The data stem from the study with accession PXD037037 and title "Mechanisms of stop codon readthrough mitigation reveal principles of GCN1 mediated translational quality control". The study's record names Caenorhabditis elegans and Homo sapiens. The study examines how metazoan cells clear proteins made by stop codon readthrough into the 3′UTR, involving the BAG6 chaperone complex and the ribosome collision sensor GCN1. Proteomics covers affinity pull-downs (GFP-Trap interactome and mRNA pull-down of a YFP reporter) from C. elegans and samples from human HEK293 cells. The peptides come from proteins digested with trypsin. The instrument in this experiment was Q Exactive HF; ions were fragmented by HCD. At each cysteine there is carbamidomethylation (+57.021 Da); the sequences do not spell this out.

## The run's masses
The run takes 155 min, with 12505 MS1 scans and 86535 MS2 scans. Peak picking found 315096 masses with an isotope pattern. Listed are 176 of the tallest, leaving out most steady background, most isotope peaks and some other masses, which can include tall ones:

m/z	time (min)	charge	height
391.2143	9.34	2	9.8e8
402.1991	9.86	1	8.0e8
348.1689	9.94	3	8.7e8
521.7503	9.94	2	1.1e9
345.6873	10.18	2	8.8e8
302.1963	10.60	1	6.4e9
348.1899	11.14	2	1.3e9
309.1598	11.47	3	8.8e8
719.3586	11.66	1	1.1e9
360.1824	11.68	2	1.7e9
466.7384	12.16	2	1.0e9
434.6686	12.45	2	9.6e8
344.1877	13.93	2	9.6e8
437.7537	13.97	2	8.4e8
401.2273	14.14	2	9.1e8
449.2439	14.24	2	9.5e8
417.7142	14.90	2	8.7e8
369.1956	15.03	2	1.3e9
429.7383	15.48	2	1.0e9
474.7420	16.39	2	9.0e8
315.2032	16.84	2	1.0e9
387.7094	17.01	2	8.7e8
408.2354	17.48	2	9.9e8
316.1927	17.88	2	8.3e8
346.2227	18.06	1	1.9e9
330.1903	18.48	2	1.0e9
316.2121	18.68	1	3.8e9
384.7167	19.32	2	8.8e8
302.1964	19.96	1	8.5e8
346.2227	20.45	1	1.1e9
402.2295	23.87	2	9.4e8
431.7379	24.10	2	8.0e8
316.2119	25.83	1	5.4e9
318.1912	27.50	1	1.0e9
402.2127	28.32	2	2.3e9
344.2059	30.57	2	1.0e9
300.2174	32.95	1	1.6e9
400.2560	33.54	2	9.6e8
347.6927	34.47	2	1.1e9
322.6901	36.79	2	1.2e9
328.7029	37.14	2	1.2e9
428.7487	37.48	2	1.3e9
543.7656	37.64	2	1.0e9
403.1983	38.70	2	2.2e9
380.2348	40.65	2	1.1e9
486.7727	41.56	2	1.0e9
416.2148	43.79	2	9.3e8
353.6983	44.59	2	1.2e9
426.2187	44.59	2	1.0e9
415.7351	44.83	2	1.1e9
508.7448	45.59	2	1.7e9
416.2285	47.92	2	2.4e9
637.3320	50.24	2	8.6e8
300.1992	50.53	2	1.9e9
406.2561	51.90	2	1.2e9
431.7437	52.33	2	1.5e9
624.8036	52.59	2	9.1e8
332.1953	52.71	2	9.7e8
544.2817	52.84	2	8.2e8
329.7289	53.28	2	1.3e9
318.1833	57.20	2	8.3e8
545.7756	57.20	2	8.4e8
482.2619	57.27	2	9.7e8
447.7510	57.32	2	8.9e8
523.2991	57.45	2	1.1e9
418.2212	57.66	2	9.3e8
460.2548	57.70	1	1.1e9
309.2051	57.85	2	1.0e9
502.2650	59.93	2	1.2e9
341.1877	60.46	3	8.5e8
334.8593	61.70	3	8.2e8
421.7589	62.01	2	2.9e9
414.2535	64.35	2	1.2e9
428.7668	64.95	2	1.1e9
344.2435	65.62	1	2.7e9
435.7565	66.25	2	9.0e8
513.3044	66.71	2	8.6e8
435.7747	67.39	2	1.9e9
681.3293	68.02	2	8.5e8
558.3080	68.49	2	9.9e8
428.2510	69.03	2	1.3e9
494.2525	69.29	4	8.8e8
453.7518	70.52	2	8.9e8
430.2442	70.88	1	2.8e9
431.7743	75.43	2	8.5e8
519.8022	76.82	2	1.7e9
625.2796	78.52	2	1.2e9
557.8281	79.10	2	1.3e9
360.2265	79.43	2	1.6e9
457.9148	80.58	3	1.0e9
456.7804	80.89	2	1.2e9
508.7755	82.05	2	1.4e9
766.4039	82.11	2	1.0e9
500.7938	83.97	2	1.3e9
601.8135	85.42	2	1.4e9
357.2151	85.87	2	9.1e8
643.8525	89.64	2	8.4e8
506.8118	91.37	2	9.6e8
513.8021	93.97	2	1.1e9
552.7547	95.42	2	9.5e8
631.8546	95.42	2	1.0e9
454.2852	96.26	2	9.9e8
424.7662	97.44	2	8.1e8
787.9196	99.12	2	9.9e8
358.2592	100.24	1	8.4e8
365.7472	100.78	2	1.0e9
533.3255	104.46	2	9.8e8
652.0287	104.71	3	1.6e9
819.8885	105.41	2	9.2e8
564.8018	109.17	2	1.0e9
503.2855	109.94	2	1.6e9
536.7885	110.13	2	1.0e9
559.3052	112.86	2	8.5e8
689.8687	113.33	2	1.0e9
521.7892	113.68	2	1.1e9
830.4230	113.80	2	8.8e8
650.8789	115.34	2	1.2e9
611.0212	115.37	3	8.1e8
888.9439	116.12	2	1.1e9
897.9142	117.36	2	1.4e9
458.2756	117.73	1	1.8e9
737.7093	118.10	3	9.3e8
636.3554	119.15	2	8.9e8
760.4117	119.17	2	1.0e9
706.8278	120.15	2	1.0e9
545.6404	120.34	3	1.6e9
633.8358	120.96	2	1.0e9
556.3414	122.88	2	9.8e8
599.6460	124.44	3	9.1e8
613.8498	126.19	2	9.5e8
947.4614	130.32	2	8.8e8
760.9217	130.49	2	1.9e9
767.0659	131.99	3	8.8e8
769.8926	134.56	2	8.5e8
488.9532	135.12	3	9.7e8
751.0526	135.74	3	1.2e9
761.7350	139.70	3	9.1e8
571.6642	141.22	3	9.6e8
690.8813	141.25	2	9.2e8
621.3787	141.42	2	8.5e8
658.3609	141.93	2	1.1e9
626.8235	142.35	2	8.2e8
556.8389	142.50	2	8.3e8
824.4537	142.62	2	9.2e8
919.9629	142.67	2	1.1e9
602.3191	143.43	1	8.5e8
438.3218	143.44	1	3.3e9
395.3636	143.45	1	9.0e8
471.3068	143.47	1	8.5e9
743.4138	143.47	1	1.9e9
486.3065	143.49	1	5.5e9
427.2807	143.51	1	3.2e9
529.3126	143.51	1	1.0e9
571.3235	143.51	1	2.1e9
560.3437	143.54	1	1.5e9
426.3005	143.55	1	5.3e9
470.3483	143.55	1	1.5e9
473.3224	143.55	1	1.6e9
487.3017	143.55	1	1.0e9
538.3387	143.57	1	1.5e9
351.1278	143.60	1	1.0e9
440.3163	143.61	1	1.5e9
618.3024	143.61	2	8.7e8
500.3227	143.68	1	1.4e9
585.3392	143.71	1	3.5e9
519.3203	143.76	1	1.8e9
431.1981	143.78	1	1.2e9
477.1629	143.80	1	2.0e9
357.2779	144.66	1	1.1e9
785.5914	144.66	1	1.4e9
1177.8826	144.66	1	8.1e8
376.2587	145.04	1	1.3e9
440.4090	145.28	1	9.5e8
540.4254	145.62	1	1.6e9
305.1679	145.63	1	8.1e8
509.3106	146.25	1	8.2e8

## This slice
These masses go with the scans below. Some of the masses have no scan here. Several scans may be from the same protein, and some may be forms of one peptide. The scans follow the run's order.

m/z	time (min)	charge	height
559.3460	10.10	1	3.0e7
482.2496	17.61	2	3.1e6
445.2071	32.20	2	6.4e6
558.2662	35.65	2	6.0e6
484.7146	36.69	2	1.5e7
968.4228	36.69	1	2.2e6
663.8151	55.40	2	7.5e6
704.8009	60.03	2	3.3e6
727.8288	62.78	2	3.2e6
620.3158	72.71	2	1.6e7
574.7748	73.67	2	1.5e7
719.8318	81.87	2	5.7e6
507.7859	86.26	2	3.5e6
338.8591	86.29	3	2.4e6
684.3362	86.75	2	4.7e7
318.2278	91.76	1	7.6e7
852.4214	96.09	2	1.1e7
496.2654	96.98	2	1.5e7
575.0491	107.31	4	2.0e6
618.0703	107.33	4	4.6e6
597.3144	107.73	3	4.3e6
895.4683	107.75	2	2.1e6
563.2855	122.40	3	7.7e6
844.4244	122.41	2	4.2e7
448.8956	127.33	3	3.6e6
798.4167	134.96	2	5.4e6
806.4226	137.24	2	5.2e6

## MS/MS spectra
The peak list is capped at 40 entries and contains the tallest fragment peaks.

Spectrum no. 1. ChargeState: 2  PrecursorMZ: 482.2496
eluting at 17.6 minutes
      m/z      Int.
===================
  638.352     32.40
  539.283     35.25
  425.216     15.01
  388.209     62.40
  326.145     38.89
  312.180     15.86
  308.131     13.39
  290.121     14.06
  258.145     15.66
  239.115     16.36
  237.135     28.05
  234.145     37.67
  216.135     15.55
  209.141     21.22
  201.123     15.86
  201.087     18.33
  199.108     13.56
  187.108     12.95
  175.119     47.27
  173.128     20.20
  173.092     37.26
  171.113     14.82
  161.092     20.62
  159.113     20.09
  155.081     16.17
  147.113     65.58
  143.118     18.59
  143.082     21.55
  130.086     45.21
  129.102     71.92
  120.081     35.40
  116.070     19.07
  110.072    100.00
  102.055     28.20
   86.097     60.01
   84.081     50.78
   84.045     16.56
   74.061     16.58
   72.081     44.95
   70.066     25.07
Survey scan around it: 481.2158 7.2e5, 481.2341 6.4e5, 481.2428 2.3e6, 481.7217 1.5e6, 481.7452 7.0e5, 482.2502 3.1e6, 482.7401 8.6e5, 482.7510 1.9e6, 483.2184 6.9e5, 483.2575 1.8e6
Peptide call: STHVASFSK (99%)
Source protein: Propionyl-CoA carboxylase alpha chain, mitochondrial (pcca-1, Q19842)
Identified fragments: 72.08 [immonium V] | 74.06 [immonium T] | 84.08 [immonium K-NH3] | 110.07 [immonium H] | 120.08 [immonium F] | 129.10 [y1-H2O] | 130.09 [y1-NH3] | 143.12 [internal-VA-CO] | 147.11 [y1] | 161.09 [a2] | 171.11 [internal-VA] | 209.14 [internal-HV-CO] | 216.14 [y2-H2O] | 234.15 [y2] | 237.14 [internal-HV] | 239.12 [internal-TH] | 258.15 [internal-VAS] | 326.15 [b3] | 388.21 [y7^2+] | 425.22 [b4] | 539.28 [y5] | 638.35 [y6]

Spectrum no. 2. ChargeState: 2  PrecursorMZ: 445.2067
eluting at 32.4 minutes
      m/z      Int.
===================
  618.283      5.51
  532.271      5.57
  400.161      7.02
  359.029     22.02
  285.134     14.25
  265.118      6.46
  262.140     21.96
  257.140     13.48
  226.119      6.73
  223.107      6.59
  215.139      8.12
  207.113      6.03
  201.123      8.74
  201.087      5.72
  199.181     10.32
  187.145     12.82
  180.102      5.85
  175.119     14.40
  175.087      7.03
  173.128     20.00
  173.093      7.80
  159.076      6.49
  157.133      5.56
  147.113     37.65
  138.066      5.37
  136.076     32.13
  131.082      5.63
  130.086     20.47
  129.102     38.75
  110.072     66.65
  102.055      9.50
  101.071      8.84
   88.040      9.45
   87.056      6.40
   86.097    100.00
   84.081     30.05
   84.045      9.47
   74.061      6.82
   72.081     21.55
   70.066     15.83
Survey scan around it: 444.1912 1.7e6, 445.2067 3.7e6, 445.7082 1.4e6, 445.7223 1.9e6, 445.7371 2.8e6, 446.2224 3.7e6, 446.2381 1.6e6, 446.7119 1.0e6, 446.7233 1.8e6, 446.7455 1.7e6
Peptide call: HFDLDDK (98%)
Source protein: GST_C_6 domain-containing protein (C25H3.7, Q8MQC1)
Identified fragments: 84.08 [immonium K-NH3] | 86.10 [immonium L/I] | 88.04 [immonium D] | 110.07 [immonium H] | 129.10 [y1-H2O] | 130.09 [y1-NH3] | 147.11 [y1] | 257.14 [a2] | 262.14 [y2] | 285.13 [b2] | 400.16 [b3]

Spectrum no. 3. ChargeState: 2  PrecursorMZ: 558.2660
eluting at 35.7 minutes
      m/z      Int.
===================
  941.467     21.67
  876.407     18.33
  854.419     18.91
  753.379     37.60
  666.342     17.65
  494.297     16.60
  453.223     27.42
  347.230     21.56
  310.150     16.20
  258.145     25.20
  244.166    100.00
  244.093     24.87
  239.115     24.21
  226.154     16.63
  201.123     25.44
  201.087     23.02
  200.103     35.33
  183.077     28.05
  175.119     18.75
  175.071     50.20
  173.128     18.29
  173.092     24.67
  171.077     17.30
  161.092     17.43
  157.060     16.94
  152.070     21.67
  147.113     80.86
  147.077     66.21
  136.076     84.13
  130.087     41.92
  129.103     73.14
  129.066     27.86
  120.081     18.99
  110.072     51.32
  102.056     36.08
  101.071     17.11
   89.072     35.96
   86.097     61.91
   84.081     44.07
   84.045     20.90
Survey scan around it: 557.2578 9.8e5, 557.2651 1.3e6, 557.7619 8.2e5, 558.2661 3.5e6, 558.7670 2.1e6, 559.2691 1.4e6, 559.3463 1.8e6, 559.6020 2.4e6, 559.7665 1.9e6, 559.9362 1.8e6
Peptide call: SSSTSGDFTVK (99%)
Source protein: Alpha-mannosidase (aman-2, Q2PJ74)
Identified fragments: 84.08 [immonium K-NH3] | 120.08 [immonium F] | 129.10 [y1-H2O] | 130.09 [y1-NH3] | 147.08 [a2] | 147.11 [y1] | 157.06 [b2-H2O] | 175.07 [b2] | 244.09 [b3-H2O] | 347.23 [y3] | 494.30 [y4] | 666.34 [y6] | 753.38 [y7] | 854.42 [y8] | 941.47 [y9]

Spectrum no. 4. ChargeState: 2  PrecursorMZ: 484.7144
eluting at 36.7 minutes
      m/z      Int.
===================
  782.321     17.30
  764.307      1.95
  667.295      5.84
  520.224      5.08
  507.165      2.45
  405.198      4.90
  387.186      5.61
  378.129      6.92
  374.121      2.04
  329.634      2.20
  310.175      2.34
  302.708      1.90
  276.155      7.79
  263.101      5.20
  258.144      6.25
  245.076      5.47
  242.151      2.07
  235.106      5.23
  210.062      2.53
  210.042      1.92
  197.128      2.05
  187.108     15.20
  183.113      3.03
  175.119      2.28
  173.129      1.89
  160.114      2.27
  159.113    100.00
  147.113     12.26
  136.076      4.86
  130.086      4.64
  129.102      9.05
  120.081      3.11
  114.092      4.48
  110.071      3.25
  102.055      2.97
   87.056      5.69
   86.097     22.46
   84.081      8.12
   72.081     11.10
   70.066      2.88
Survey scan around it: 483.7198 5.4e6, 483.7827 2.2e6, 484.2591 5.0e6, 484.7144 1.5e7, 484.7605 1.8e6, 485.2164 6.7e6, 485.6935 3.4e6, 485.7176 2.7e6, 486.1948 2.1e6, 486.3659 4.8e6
Peptide call: SVDFDEEK (99%)
Source protein: Alpha-mannosidase (aman-2, Q2PJ74)
Identified fragments: 72.08 [immonium V] | 84.08 [immonium K-NH3] | 102.06 [immonium E] | 120.08 [immonium F] | 129.10 [y1-H2O] | 130.09 [y1-NH3] | 147.11 [y1] | 159.11 [a2] | 187.11 [b2] | 235.11 [internal-DF-CO] | 245.08 [internal-DE] | 258.14 [y2-H2O] | 263.10 [internal-DF] | 276.16 [y2] | 374.12 [internal-DEE] | 378.13 [internal-DFD] | 387.19 [y3-H2O] | 405.20 [y3] | 520.22 [y4] | 667.30 [y5] | 764.31 [y6-H2O] | 782.32 [y6]

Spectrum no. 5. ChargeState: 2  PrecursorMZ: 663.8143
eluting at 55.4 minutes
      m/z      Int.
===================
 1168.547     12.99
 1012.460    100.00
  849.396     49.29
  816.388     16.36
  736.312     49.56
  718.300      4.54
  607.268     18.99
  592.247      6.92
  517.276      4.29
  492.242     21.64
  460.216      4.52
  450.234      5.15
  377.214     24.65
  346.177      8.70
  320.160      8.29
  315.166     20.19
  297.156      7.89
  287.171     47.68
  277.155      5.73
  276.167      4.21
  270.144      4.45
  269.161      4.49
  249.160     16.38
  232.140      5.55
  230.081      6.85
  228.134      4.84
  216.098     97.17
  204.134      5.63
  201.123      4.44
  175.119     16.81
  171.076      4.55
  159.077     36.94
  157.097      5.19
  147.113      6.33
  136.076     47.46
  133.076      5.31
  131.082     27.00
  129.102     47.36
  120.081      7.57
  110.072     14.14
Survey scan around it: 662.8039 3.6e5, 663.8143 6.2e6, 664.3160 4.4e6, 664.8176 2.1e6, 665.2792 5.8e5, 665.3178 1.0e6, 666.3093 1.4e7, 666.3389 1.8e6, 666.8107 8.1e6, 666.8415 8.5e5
Peptide call: SAGVYIEDDTTR (99%)
Source protein: Alpha-mannosidase (aman-2, Q2PJ74)
Identified fragments: 129.10 [internal-GV-CO] | 131.08 [a2] | 136.08 [immonium Y] | 157.10 [internal-GV] | 159.08 [b2] | 175.12 [y1] | 216.10 [b3] | 228.13 [internal-AGV] | 249.16 [internal-YI-CO] | 276.17 [y2] | 277.16 [internal-YI] | 287.17 [a4] | 297.16 [b4-H2O] | 315.17 [b4] | 320.16 [internal-GVY] | 377.21 [y3] | 460.22 [b5-H2O] | 492.24 [y4] | 607.27 [y5] | 718.30 [y6-H2O] | 736.31 [y6] | 849.40 [y7] | 1012.46 [y8] | 1168.55 [y10]

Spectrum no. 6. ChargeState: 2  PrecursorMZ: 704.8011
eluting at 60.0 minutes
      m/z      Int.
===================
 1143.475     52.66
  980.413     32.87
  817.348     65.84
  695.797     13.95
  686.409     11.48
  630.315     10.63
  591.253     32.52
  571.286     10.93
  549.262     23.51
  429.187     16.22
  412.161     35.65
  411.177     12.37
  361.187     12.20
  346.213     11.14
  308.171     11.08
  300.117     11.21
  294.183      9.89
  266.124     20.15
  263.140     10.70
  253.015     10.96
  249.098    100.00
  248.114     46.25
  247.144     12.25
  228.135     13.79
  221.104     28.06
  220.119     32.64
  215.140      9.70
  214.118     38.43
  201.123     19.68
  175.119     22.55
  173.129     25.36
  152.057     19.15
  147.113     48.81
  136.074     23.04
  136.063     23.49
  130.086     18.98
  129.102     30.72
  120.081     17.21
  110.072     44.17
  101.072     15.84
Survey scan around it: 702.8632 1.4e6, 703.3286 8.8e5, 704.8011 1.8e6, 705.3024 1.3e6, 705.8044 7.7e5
Peptide call: QHYYPEWRDD (90%)
Source protein: GST_C_6 domain-containing protein (C25H3.7, Q8MQC1)
Identified fragments: 101.07 [a1] | 110.07 [immonium H] | 136.07 [immonium Y] | 248.11 [b2-H2O] | 249.10 [b2-NH3] | 266.12 [b2] | 411.18 [b3-H2O] | 412.16 [b3-NH3] | 429.19 [b3] | 591.25 [y4] | 695.80 [precursor-H2O^2+] | 817.35 [y6] | 980.41 [y7] | 1143.48 [y8]

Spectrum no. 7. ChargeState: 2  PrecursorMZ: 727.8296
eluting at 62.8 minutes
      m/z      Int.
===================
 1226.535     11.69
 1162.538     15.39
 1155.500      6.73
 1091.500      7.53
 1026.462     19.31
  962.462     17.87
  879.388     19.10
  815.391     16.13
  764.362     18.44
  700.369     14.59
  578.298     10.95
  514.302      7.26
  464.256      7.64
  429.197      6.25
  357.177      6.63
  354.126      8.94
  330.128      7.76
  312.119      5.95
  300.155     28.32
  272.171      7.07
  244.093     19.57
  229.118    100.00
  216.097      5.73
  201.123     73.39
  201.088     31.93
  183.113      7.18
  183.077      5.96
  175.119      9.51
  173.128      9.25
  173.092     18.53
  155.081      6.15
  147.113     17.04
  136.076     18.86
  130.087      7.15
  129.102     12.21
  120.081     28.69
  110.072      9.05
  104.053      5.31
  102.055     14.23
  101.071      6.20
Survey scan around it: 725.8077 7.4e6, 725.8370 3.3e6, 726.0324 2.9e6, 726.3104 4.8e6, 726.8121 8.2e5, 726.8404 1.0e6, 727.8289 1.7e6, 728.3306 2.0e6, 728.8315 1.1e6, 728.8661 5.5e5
Peptide call: VEAEFDGENGM[Oxidation]IK (99%)
Source protein: Alpha-mannosidase (aman-2, Q2PJ74)
Identified fragments: 102.06 [immonium E] | 104.05 [immonium M] | 120.08 [immonium F] | 129.10 [y1-H2O] | 130.09 [y1-NH3] | 147.11 [y1] | 173.09 [internal-EA-CO] | 183.08 [internal-EA-H2O] | 201.09 [internal-EA] | 201.12 [a2] | 216.10 [internal-EN-CO] | 229.12 [b2] | 244.09 [internal-EN] | 300.16 [b3] | 312.12 [internal-EAE-H2O] | 330.13 [internal-EAE] | 429.20 [b4] | 464.26 [y4] | 514.30 [y5-CH4SO] | 578.30 [y5] | 764.36 [y7] | 815.39 [y8-CH4SO] | 879.39 [y8] | 962.46 [y9-CH4SO] | 1026.46 [y9] | 1091.50 [y10-CH4SO] | 1155.50 [y10] | 1162.54 [y11-CH4SO] | 1226.54 [y11]

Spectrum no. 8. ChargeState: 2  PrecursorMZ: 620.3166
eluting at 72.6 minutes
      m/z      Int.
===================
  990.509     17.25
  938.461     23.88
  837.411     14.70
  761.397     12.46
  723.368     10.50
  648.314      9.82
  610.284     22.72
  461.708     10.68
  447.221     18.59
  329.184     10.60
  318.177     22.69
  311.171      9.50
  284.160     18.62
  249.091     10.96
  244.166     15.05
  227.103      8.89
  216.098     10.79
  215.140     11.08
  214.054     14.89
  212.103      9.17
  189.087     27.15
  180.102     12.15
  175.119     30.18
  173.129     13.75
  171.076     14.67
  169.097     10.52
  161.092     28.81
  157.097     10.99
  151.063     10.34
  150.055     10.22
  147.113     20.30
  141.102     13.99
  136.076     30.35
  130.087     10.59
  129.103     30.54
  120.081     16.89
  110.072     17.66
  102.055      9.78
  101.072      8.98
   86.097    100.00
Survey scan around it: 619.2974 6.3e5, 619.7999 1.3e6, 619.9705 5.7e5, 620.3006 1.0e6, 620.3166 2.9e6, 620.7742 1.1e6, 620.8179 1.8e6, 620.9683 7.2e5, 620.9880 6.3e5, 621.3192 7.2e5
Peptide call: TSLTNLYEGNK (99%)
Source protein: Alpha-mannosidase (aman-2, Q2PJ74)
Identified fragments: 86.10 [immonium L/I] | 102.06 [immonium E] | 129.10 [y1-H2O] | 130.09 [y1-NH3] | 136.08 [immonium Y] | 147.11 [y1] | 161.09 [a2] | 171.08 [b2-H2O] | 189.09 [b2] | 215.14 [internal-LT] | 216.10 [internal-TN] | 284.16 [b3-H2O] | 311.17 [internal-LTN-H2O] | 318.18 [y3] | 329.18 [internal-LTN] | 447.22 [y4] | 610.28 [y5] | 723.37 [y6] | 837.41 [y7] | 938.46 [y8]

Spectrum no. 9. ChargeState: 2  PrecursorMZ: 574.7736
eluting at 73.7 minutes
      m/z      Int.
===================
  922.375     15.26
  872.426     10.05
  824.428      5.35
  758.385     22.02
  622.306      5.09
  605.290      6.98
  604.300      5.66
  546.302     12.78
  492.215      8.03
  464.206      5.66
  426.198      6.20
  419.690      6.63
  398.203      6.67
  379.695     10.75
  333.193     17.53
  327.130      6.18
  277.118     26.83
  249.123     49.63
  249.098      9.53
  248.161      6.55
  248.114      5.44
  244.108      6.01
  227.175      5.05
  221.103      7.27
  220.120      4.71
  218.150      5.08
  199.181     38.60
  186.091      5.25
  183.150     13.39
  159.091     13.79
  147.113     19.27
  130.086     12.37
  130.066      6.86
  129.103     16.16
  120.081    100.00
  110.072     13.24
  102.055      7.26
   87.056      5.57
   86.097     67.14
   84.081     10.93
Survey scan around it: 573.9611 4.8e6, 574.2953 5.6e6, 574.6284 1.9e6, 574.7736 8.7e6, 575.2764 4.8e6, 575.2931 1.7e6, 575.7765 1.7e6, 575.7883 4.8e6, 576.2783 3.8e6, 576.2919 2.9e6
Peptide call: FENPDGGVWK (99%)
Source protein: Alpha-mannosidase (aman-2, Q2PJ74)
Identified fragments: 84.08 [immonium K-NH3] | 87.06 [immonium N] | 102.06 [immonium E] | 120.08 [immonium F] | 129.10 [y1-H2O] | 130.09 [y1-NH3] | 147.11 [y1] | 159.09 [immonium W] | 249.12 [a2] | 277.12 [b2] | 327.13 [internal-NPD] | 333.19 [y2] | 379.70 [y7^2+] | 426.20 [internal-PDGGV] | 546.30 [y5] | 758.39 [y7] | 872.43 [y8]

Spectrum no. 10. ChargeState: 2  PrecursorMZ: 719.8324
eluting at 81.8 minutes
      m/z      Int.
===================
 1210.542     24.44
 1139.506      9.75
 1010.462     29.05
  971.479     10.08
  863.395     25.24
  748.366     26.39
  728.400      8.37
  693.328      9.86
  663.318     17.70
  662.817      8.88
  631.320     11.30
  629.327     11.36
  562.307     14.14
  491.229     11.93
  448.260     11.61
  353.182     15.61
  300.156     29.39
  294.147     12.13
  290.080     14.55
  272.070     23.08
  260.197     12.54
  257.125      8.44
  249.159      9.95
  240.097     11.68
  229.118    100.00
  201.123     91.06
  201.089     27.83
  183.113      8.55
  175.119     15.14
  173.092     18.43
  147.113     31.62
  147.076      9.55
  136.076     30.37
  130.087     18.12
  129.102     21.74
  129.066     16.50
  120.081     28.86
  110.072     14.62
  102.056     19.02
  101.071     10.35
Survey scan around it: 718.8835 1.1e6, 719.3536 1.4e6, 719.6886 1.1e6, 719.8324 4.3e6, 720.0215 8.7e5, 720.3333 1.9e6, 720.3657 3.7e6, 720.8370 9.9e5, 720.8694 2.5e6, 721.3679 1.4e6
Compared with scan 7, the neutral mass is about 15.99 Da lighter. The peaks in common include that scan's b2, b3 and y1. Shifted by that mass: that scan's y4 to 448.26, y5 to 562.31, y7 to 748.37, y8 to 863.40, y9 to 1010.46.
Peptide call: VEAEFDGENGMIK (99%)
Source protein: Alpha-mannosidase (aman-2, Q2PJ74)
Identified fragments: 102.06 [immonium E] | 120.08 [immonium F] | 129.10 [y1-H2O] | 130.09 [y1-NH3] | 147.11 [y1] | 173.09 [internal-EA-CO] | 201.09 [internal-EA] | 201.12 [a2] | 229.12 [b2] | 260.20 [y2] | 300.16 [b3] | 448.26 [y4] | 562.31 [y5] | 748.37 [y7] | 863.40 [y8] | 1010.46 [y9] | 1139.51 [y10] | 1210.54 [y11]

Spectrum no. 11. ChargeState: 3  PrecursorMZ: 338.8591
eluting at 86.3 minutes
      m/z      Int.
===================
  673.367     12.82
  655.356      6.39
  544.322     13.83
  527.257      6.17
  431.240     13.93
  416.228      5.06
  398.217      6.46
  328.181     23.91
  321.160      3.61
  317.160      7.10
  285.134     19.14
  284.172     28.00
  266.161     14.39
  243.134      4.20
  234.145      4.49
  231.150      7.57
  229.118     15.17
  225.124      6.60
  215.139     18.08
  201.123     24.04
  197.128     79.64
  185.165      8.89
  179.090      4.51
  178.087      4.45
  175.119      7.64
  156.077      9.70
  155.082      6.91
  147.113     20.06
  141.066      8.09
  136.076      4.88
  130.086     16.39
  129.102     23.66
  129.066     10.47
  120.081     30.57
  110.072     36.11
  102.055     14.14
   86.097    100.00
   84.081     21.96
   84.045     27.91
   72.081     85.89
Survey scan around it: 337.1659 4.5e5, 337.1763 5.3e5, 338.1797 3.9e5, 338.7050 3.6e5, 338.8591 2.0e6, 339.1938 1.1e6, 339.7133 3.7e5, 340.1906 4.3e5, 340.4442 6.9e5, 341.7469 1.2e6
Peptide call: ELVELFHK (99%)
Source protein: Pre-mRNA-processing factor 6 (prp-6, Q9GRZ2)
Identified fragments: 72.08 [immonium V] | 84.05 [immonium E-H2O] | 84.08 [immonium K-NH3] | 86.10 [immonium L/I] | 102.06 [a1] | 110.07 [immonium H] | 120.08 [immonium F] | 129.10 [y1-H2O] | 130.09 [y1-NH3] | 147.11 [y1] | 201.12 [internal-VE-CO] | 215.14 [a2] | 225.12 [b2-H2O] | 229.12 [internal-VE] | 243.13 [b2] | 266.16 [y2-H2O] | 284.17 [y2] | 285.13 [internal-FH] | 328.18 [y5-H2O^2+] | 398.22 [internal-LFH] | 431.24 [y3] | 544.32 [y4] | 655.36 [y5-H2O] | 673.37 [y5]

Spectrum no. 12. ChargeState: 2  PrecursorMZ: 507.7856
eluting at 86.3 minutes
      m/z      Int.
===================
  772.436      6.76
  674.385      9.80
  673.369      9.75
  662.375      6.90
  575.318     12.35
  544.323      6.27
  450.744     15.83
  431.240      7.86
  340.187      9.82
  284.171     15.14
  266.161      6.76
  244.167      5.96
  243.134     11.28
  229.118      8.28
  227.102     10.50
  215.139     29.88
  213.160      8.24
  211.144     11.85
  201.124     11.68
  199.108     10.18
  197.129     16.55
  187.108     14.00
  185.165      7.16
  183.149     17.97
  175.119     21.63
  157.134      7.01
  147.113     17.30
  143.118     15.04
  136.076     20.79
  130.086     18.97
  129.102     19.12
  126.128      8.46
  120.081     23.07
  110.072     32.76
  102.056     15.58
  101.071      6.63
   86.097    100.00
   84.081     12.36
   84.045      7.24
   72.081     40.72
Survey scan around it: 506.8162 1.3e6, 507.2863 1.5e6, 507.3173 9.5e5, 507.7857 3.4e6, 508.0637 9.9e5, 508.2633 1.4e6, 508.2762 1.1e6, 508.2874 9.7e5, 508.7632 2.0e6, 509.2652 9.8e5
The same neutral mass as scan 11, in a different charge state and at about the same time. Shared peaks include scan 11's b2, y1, y2, y3, y4 and y5.
Peptide call: ELVELFHK (99%)
Source protein: Pre-mRNA-processing factor 6 (prp-6, Q9GRZ2)
Identified fragments: 72.08 [immonium V] | 84.05 [immonium E-H2O] | 84.08 [immonium K-NH3] | 86.10 [immonium L/I] | 102.06 [a1] | 110.07 [immonium H] | 120.08 [immonium F] | 129.10 [y1-H2O] | 130.09 [y1-NH3] | 147.11 [y1] | 185.17 [internal-LV-CO] | 201.12 [internal-VE-CO] | 213.16 [internal-LV] | 215.14 [a2] | 229.12 [internal-VE] | 243.13 [b2] | 266.16 [y2-H2O] | 284.17 [y2] | 431.24 [y3] | 544.32 [y4] | 673.37 [y5] | 772.44 [y6]

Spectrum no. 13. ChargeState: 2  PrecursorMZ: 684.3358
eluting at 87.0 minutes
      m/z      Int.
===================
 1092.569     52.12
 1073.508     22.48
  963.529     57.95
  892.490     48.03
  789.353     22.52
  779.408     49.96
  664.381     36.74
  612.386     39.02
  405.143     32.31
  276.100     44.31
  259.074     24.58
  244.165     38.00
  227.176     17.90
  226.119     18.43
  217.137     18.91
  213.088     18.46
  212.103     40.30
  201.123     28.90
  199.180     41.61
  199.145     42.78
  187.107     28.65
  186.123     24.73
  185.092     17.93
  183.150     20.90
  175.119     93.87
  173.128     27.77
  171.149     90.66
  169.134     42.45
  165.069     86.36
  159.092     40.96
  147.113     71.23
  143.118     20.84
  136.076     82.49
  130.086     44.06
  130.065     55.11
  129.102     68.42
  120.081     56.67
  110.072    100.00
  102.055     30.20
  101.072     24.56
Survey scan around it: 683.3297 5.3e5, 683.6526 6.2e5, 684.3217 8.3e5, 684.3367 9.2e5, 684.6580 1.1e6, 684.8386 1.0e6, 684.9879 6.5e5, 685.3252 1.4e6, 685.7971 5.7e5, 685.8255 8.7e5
Peptide call: M[Oxidation]QEALDNYVIR (99%)
Source protein: Propionyl-CoA carboxylase alpha chain, mitochondrial (pcca-1, Q19842)
Identified fragments: 101.07 [immonium Q] | 102.06 [immonium E] | 136.08 [immonium Y] | 175.12 [y1] | 212.10 [b2-CH4SO] | 259.07 [b2-NH3] | 276.10 [b2] | 405.14 [b3] | 664.38 [y5] | 779.41 [y6] | 892.49 [y7] | 963.53 [y8] | 1092.57 [y9]

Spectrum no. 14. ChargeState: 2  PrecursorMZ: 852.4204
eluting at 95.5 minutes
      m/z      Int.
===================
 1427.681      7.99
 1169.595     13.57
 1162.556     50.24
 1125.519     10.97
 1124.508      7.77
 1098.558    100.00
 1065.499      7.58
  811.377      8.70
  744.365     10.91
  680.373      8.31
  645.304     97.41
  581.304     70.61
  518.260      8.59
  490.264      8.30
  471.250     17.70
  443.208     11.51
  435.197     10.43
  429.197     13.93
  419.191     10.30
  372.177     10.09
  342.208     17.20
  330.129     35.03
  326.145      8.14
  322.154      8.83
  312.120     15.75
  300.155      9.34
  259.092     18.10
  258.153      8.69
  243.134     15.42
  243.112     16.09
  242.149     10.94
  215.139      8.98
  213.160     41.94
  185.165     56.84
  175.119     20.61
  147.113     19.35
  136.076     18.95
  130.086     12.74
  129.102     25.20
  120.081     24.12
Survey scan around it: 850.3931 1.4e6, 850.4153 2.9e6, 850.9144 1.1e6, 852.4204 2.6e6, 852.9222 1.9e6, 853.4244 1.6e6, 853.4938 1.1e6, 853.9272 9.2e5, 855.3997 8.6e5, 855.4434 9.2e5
Peptide call: VIEEAPSSFVPPEM[Oxidation]R (99%)
Source protein: Propionyl-CoA carboxylase alpha chain, mitochondrial (pcca-1, Q19842)
Identified fragments: 120.08 [immonium F] | 175.12 [y1] | 185.17 [a2] | 213.16 [b2] | 215.14 [internal-IE-CO] | 243.13 [internal-IE] | 259.09 [internal-EE] | 312.12 [internal-EEA-H2O] | 322.15 [y2] | 330.13 [internal-EEA] | 342.21 [b3] | 372.18 [internal-IEE] | 419.19 [internal-PSSF] | 471.25 [b4] | 518.26 [internal-PSSFV] | 581.30 [y5-CH4SO] | 645.30 [y5] | 680.37 [y6-CH4SO] | 744.37 [y6] | 1065.50 [y9] | 1098.56 [y10-CH4SO] | 1162.56 [y10] | 1169.60 [y11-CH4SO] | 1427.68 [y13-CH4SO]

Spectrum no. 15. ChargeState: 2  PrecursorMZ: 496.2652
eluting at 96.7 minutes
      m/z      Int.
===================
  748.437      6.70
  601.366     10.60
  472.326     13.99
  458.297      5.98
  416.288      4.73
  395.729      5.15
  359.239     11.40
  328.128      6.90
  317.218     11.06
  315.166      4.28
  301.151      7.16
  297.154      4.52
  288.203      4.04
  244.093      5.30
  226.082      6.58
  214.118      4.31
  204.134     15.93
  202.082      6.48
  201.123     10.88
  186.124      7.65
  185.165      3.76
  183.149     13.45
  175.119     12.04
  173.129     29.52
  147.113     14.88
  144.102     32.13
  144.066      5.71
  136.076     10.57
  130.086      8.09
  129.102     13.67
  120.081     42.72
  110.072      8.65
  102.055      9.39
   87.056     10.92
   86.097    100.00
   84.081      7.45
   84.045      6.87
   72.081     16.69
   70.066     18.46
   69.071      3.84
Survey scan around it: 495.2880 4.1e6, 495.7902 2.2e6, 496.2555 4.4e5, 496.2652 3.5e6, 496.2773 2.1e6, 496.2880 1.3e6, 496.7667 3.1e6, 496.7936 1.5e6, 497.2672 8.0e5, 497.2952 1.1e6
Peptide call: ENFELALR (99%)
Source protein: Alpha-mannosidase (aman-2, Q2PJ74)
Identified fragments: 84.05 [immonium E-H2O] | 86.10 [immonium L/I] | 87.06 [immonium N] | 102.06 [a1] | 120.08 [immonium F] | 175.12 [y1] | 226.08 [b2-H2O] | 244.09 [b2] | 288.20 [y2] | 359.24 [y3] | 472.33 [y4] | 601.37 [y5] | 748.44 [y6]

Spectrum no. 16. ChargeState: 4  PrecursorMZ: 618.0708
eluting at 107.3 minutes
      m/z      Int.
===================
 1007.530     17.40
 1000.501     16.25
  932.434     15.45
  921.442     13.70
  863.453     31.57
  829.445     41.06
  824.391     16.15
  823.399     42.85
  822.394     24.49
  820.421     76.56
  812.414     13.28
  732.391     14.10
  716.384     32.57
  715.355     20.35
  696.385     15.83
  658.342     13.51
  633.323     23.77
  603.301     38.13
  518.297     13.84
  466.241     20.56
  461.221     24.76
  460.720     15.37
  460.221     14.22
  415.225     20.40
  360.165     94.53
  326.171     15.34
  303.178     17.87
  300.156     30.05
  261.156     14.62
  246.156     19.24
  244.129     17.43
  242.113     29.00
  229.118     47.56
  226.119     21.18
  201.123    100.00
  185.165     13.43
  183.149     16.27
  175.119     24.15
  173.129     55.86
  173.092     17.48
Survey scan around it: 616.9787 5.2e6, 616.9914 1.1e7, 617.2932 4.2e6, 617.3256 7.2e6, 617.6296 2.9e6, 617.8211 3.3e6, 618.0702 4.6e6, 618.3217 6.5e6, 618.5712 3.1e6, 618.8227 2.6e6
Peptide call: ATSLVDDKPIDLNSHFIHYGAR (99%)
Source protein: Alpha-mannosidase (aman-2, Q2PJ74)
Identified fragments: 173.09 [b2] | 175.12 [y1] | 242.11 [b3-H2O] | 246.16 [y2] | 303.18 [y3] | 326.17 [internal-PID] | 466.24 [y4] | 603.30 [y5] | 715.36 [y12^2+] | 716.38 [y6] | 812.41 [b8-H2O] | 820.42 [y14^2+] | 863.45 [y7]

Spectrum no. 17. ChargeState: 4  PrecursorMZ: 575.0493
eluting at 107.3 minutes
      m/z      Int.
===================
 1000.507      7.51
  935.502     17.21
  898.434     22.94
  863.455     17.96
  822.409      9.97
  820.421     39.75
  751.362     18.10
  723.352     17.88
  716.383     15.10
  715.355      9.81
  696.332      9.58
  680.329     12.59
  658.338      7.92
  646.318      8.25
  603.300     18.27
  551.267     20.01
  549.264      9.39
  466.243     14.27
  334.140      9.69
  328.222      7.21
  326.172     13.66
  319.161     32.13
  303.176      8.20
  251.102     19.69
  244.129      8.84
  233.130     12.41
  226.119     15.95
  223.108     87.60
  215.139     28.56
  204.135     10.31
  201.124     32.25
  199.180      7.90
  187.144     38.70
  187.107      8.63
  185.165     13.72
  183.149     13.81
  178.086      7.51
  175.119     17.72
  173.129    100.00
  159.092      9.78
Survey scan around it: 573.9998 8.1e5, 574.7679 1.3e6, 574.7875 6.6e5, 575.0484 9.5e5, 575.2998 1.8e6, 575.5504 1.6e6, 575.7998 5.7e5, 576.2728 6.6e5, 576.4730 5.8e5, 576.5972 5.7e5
Relative to scan 16, this peptide measures about 172.09 Da lighter. Recurring here: that scan's y1, y3, y4, y5, y6, y7, y12^2+ and y14^2+.
Peptide call: SLVDDKPIDLNSHFIHYGAR (99%)
Source protein: Alpha-mannosidase (aman-2, Q2PJ74)
Identified fragments: 173.13 [a2] | 175.12 [y1] | 201.12 [b2] | 303.18 [y3] | 326.17 [internal-PID] | 466.24 [y4] | 603.30 [y5] | 658.34 [b6] | 715.36 [y12^2+] | 716.38 [y6] | 820.42 [y14^2+] | 863.46 [y7] | 1000.51 [y8]

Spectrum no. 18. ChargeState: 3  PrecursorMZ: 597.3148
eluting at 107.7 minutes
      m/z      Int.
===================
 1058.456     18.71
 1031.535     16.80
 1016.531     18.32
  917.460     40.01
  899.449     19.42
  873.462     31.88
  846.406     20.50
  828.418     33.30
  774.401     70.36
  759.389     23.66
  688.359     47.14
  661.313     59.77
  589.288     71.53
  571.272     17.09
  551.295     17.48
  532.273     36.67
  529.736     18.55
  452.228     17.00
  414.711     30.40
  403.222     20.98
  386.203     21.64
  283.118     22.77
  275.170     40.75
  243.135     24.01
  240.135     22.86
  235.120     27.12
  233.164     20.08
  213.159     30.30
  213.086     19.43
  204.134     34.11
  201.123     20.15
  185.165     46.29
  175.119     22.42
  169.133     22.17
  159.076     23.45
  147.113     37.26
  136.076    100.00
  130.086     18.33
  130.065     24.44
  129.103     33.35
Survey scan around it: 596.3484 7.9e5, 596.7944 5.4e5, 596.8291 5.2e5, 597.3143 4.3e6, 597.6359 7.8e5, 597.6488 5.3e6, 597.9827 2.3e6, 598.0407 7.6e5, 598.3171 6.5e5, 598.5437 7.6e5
Peptide call: HPPAWVASAVLEEQAGK (99%)
Source protein: Pre-mRNA-processing factor 6 (prp-6, Q9GRZ2)
Identified fragments: 129.10 [y1-H2O] | 130.09 [y1-NH3] | 147.11 [y1] | 159.08 [internal-AS] | 185.17 [internal-VL-CO] | 204.13 [y2] | 213.16 [internal-VL] | 235.12 [b2] | 243.14 [internal-LE] | 275.17 [y3] | 386.20 [y4-NH3] | 414.71 [b8-H2O^2+] | 452.23 [internal-PPAW] | 532.27 [y5] | 551.30 [internal-PPAWV] | 571.27 [b5-H2O] | 589.29 [b5] | 661.31 [y6] | 688.36 [b6] | 759.39 [b7] | 774.40 [y7] | 828.42 [b8-H2O] | 873.46 [y8] | 899.45 [b9-H2O] | 917.46 [b9] | 1016.53 [b10] | 1031.54 [y10]

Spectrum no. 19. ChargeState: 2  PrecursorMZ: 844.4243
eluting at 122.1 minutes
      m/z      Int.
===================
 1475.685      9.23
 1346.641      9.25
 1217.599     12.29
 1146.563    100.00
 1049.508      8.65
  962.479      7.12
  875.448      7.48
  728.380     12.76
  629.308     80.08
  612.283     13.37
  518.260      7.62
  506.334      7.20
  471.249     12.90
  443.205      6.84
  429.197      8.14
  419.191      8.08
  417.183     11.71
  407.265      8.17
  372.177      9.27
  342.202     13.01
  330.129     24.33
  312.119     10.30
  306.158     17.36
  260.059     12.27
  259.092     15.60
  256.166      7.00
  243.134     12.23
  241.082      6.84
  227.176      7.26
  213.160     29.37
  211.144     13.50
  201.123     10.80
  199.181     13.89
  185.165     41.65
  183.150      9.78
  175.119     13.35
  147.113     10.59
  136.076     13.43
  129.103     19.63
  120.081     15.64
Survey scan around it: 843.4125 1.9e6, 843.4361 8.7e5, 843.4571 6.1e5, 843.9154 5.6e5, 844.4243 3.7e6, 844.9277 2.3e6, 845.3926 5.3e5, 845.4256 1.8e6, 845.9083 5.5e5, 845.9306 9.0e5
Against scan 14, the neutral mass is about 15.99 Da lighter. Recurring here: scan 14's b2, b3, b4 and y1. Shifted by that mass: that scan's y2 to 306.16, y5 to 629.31, y6 to 728.38, y9 to 1049.51, y10 to 1146.56.
Peptide call: VIEEAPSSFVPPEMR (99%)
Source protein: Propionyl-CoA carboxylase alpha chain, mitochondrial (pcca-1, Q19842)
Identified fragments: 120.08 [immonium F] | 175.12 [y1] | 185.17 [a2] | 213.16 [b2] | 241.08 [internal-EE-H2O] | 243.13 [internal-IE] | 259.09 [internal-EE] | 306.16 [y2] | 312.12 [internal-EEA-H2O] | 330.13 [internal-EEA] | 342.20 [b3] | 372.18 [internal-IEE] | 419.19 [internal-PSSF] | 471.25 [b4] | 518.26 [internal-PSSFV] | 612.28 [y5-NH3] | 629.31 [y5] | 728.38 [y6] | 875.45 [y7] | 962.48 [y8] | 1049.51 [y9] | 1146.56 [y10] | 1217.60 [y11] | 1346.64 [y12] | 1475.69 [y13]

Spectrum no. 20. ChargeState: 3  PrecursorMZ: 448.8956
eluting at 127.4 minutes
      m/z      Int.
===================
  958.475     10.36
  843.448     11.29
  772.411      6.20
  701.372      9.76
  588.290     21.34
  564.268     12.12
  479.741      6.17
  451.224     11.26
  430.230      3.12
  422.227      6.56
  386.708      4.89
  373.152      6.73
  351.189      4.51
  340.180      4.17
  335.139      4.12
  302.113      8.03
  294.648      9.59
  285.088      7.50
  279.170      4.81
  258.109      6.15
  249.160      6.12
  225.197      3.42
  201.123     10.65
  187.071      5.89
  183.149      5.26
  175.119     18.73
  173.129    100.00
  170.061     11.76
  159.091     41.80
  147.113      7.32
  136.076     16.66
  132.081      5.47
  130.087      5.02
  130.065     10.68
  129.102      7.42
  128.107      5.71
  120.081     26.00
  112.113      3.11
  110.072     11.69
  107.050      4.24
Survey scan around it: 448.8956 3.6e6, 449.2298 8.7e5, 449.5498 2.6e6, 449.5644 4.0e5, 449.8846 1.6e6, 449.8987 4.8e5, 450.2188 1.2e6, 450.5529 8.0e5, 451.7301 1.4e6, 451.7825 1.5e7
Peptide call: SIWDAAIHFER (99%)
Source protein: Pre-mRNA-processing factor 6 (prp-6, Q9GRZ2)
Identified fragments: 110.07 [immonium H] | 120.08 [immonium F] | 159.09 [immonium W] | 173.13 [a2] | 175.12 [y1] | 187.07 [internal-DA] | 201.12 [b2] | 258.11 [internal-DAA] | 294.65 [y4^2+] | 302.11 [internal-WD] | 351.19 [y5^2+] | 373.15 [internal-WDA] | 386.71 [y6^2+] | 422.23 [y7^2+] | 479.74 [y8^2+] | 564.27 [y9-NH3^2+] | 588.29 [y4] | 701.37 [y5] | 772.41 [y6] | 843.45 [y7] | 958.48 [y8]

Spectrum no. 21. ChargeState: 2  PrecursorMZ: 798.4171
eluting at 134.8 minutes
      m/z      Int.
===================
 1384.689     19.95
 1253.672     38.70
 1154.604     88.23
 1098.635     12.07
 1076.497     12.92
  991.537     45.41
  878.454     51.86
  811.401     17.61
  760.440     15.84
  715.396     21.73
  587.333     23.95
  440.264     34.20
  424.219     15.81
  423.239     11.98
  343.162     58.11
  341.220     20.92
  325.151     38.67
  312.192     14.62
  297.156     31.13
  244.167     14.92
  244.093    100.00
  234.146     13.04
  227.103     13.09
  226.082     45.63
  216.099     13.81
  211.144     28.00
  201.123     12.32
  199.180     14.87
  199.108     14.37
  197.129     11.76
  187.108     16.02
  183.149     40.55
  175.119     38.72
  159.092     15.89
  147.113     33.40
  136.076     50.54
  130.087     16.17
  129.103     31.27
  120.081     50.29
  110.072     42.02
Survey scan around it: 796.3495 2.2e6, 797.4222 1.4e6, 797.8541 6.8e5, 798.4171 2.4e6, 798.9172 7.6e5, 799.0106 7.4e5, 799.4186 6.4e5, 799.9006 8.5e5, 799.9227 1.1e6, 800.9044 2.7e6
Peptide call: ENVVYLYQFPRPA (99%)
Source protein: GST_C_6 domain-containing protein (C25H3.7, Q8MQC1)
Identified fragments: 120.08 [immonium F] | 136.08 [immonium Y] | 187.11 [y2] | 216.10 [a2] | 226.08 [b2-H2O] | 244.09 [b2] | 325.15 [b3-H2O] | 343.16 [b3] | 423.24 [y4-NH3] | 424.22 [b4-H2O] | 440.26 [y4] | 587.33 [y5] | 715.40 [y6] | 878.45 [y7] | 991.54 [y8] | 1154.60 [y9] | 1253.67 [y10]

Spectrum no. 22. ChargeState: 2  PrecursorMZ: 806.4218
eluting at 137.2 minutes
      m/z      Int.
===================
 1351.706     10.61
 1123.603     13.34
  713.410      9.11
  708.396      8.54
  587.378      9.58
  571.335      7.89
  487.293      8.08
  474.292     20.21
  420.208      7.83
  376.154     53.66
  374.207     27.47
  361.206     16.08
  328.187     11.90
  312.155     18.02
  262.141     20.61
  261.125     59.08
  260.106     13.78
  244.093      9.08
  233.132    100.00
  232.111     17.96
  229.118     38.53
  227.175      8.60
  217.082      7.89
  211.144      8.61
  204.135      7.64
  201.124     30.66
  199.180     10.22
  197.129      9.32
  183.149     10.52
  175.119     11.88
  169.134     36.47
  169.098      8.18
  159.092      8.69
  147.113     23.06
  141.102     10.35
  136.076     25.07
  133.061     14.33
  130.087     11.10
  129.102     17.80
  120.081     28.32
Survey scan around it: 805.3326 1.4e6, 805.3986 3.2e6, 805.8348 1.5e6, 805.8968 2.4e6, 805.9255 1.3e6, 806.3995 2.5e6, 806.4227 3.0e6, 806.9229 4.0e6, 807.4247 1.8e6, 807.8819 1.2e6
Peptide call: M[Oxidation]IDLSTNYALLVDK (99%)
Source protein: GST_C_6 domain-containing protein (C25H3.7, Q8MQC1)
Identified fragments: 129.10 [y1-H2O] | 130.09 [y1-NH3] | 136.08 [immonium Y] | 147.11 [y1] | 197.13 [b2-CH4SO] | 199.18 [internal-LL-CO] | 201.12 [internal-LS] | 227.18 [internal-LL] | 229.12 [internal-ID] | 233.13 [a2] | 261.13 [b2] | 262.14 [y2] | 312.16 [b3-CH4SO] | 328.19 [internal-LVD] | 361.21 [y3] | 376.15 [b3] | 474.29 [y4] | 587.38 [y5] | 1123.60 [y10] | 1351.71 [y12]

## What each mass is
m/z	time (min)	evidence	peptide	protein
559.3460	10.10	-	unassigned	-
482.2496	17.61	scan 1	STHVASFSK	pcca-1
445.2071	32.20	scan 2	HFDLDDK	C25H3.7
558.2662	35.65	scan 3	SSSTSGDFTVK	aman-2
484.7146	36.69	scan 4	SVDFDEEK	aman-2
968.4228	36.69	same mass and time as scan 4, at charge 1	SVDFDEEK	aman-2
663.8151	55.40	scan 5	SAGVYIEDDTTR	aman-2
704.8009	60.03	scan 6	QHYYPEWRDD	C25H3.7
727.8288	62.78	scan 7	VEAEFDGENGM[Oxidation]IK	aman-2
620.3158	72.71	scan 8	TSLTNLYEGNK	aman-2
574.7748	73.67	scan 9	FENPDGGVWK	aman-2
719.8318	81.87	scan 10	VEAEFDGENGMIK	aman-2
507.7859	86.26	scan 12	ELVELFHK	prp-6
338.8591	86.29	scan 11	ELVELFHK	prp-6
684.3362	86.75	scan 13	M[Oxidation]QEALDNYVIR	pcca-1
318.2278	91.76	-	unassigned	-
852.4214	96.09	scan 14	VIEEAPSSFVPPEM[Oxidation]R	pcca-1
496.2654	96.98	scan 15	ENFELALR	aman-2
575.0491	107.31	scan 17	SLVDDKPIDLNSHFIHYGAR	aman-2
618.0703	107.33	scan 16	ATSLVDDKPIDLNSHFIHYGAR	aman-2
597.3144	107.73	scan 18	HPPAWVASAVLEEQAGK	prp-6
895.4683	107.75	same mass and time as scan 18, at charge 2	HPPAWVASAVLEEQAGK	prp-6
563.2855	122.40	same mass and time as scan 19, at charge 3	VIEEAPSSFVPPEMR	pcca-1
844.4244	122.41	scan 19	VIEEAPSSFVPPEMR	pcca-1
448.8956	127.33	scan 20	SIWDAAIHFER	prp-6
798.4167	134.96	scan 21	ENVVYLYQFPRPA	C25H3.7
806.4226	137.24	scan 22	M[Oxidation]IDLSTNYALLVDK	C25H3.7

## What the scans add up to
- Scans 1, 13, 14 and 19: 3 peptides of Propionyl-CoA carboxylase alpha chain, mitochondrial (pcca-1, Q19842). These scans cover residues 285-299, 452-462 and 537-545 of its 724 residues.
- Scans 2, 6, 21 and 22: 4 peptides of GST_C_6 domain-containing protein (C25H3.7, Q8MQC1). These scans cover residues 37-49, 113-119, 134-147 and 266-275 of its 275 residues.
- Scans 3, 4, 5, 7, 8, 9, 10, 15, 16 and 17: 9 peptides of Alpha-mannosidase (aman-2, Q2PJ74). These scans cover residues 76-83, 154-163, 747-757, 761-773, 775-796, 878-885, 924-935 and 1117-1127 of its 1145 residues.
- Scans 11, 12, 18 and 20: 3 peptides of Pre-mRNA-processing factor 6 (prp-6, Q9GRZ2). These scans cover residues 139-146, 334-350 and 601-611 of its 968 residues.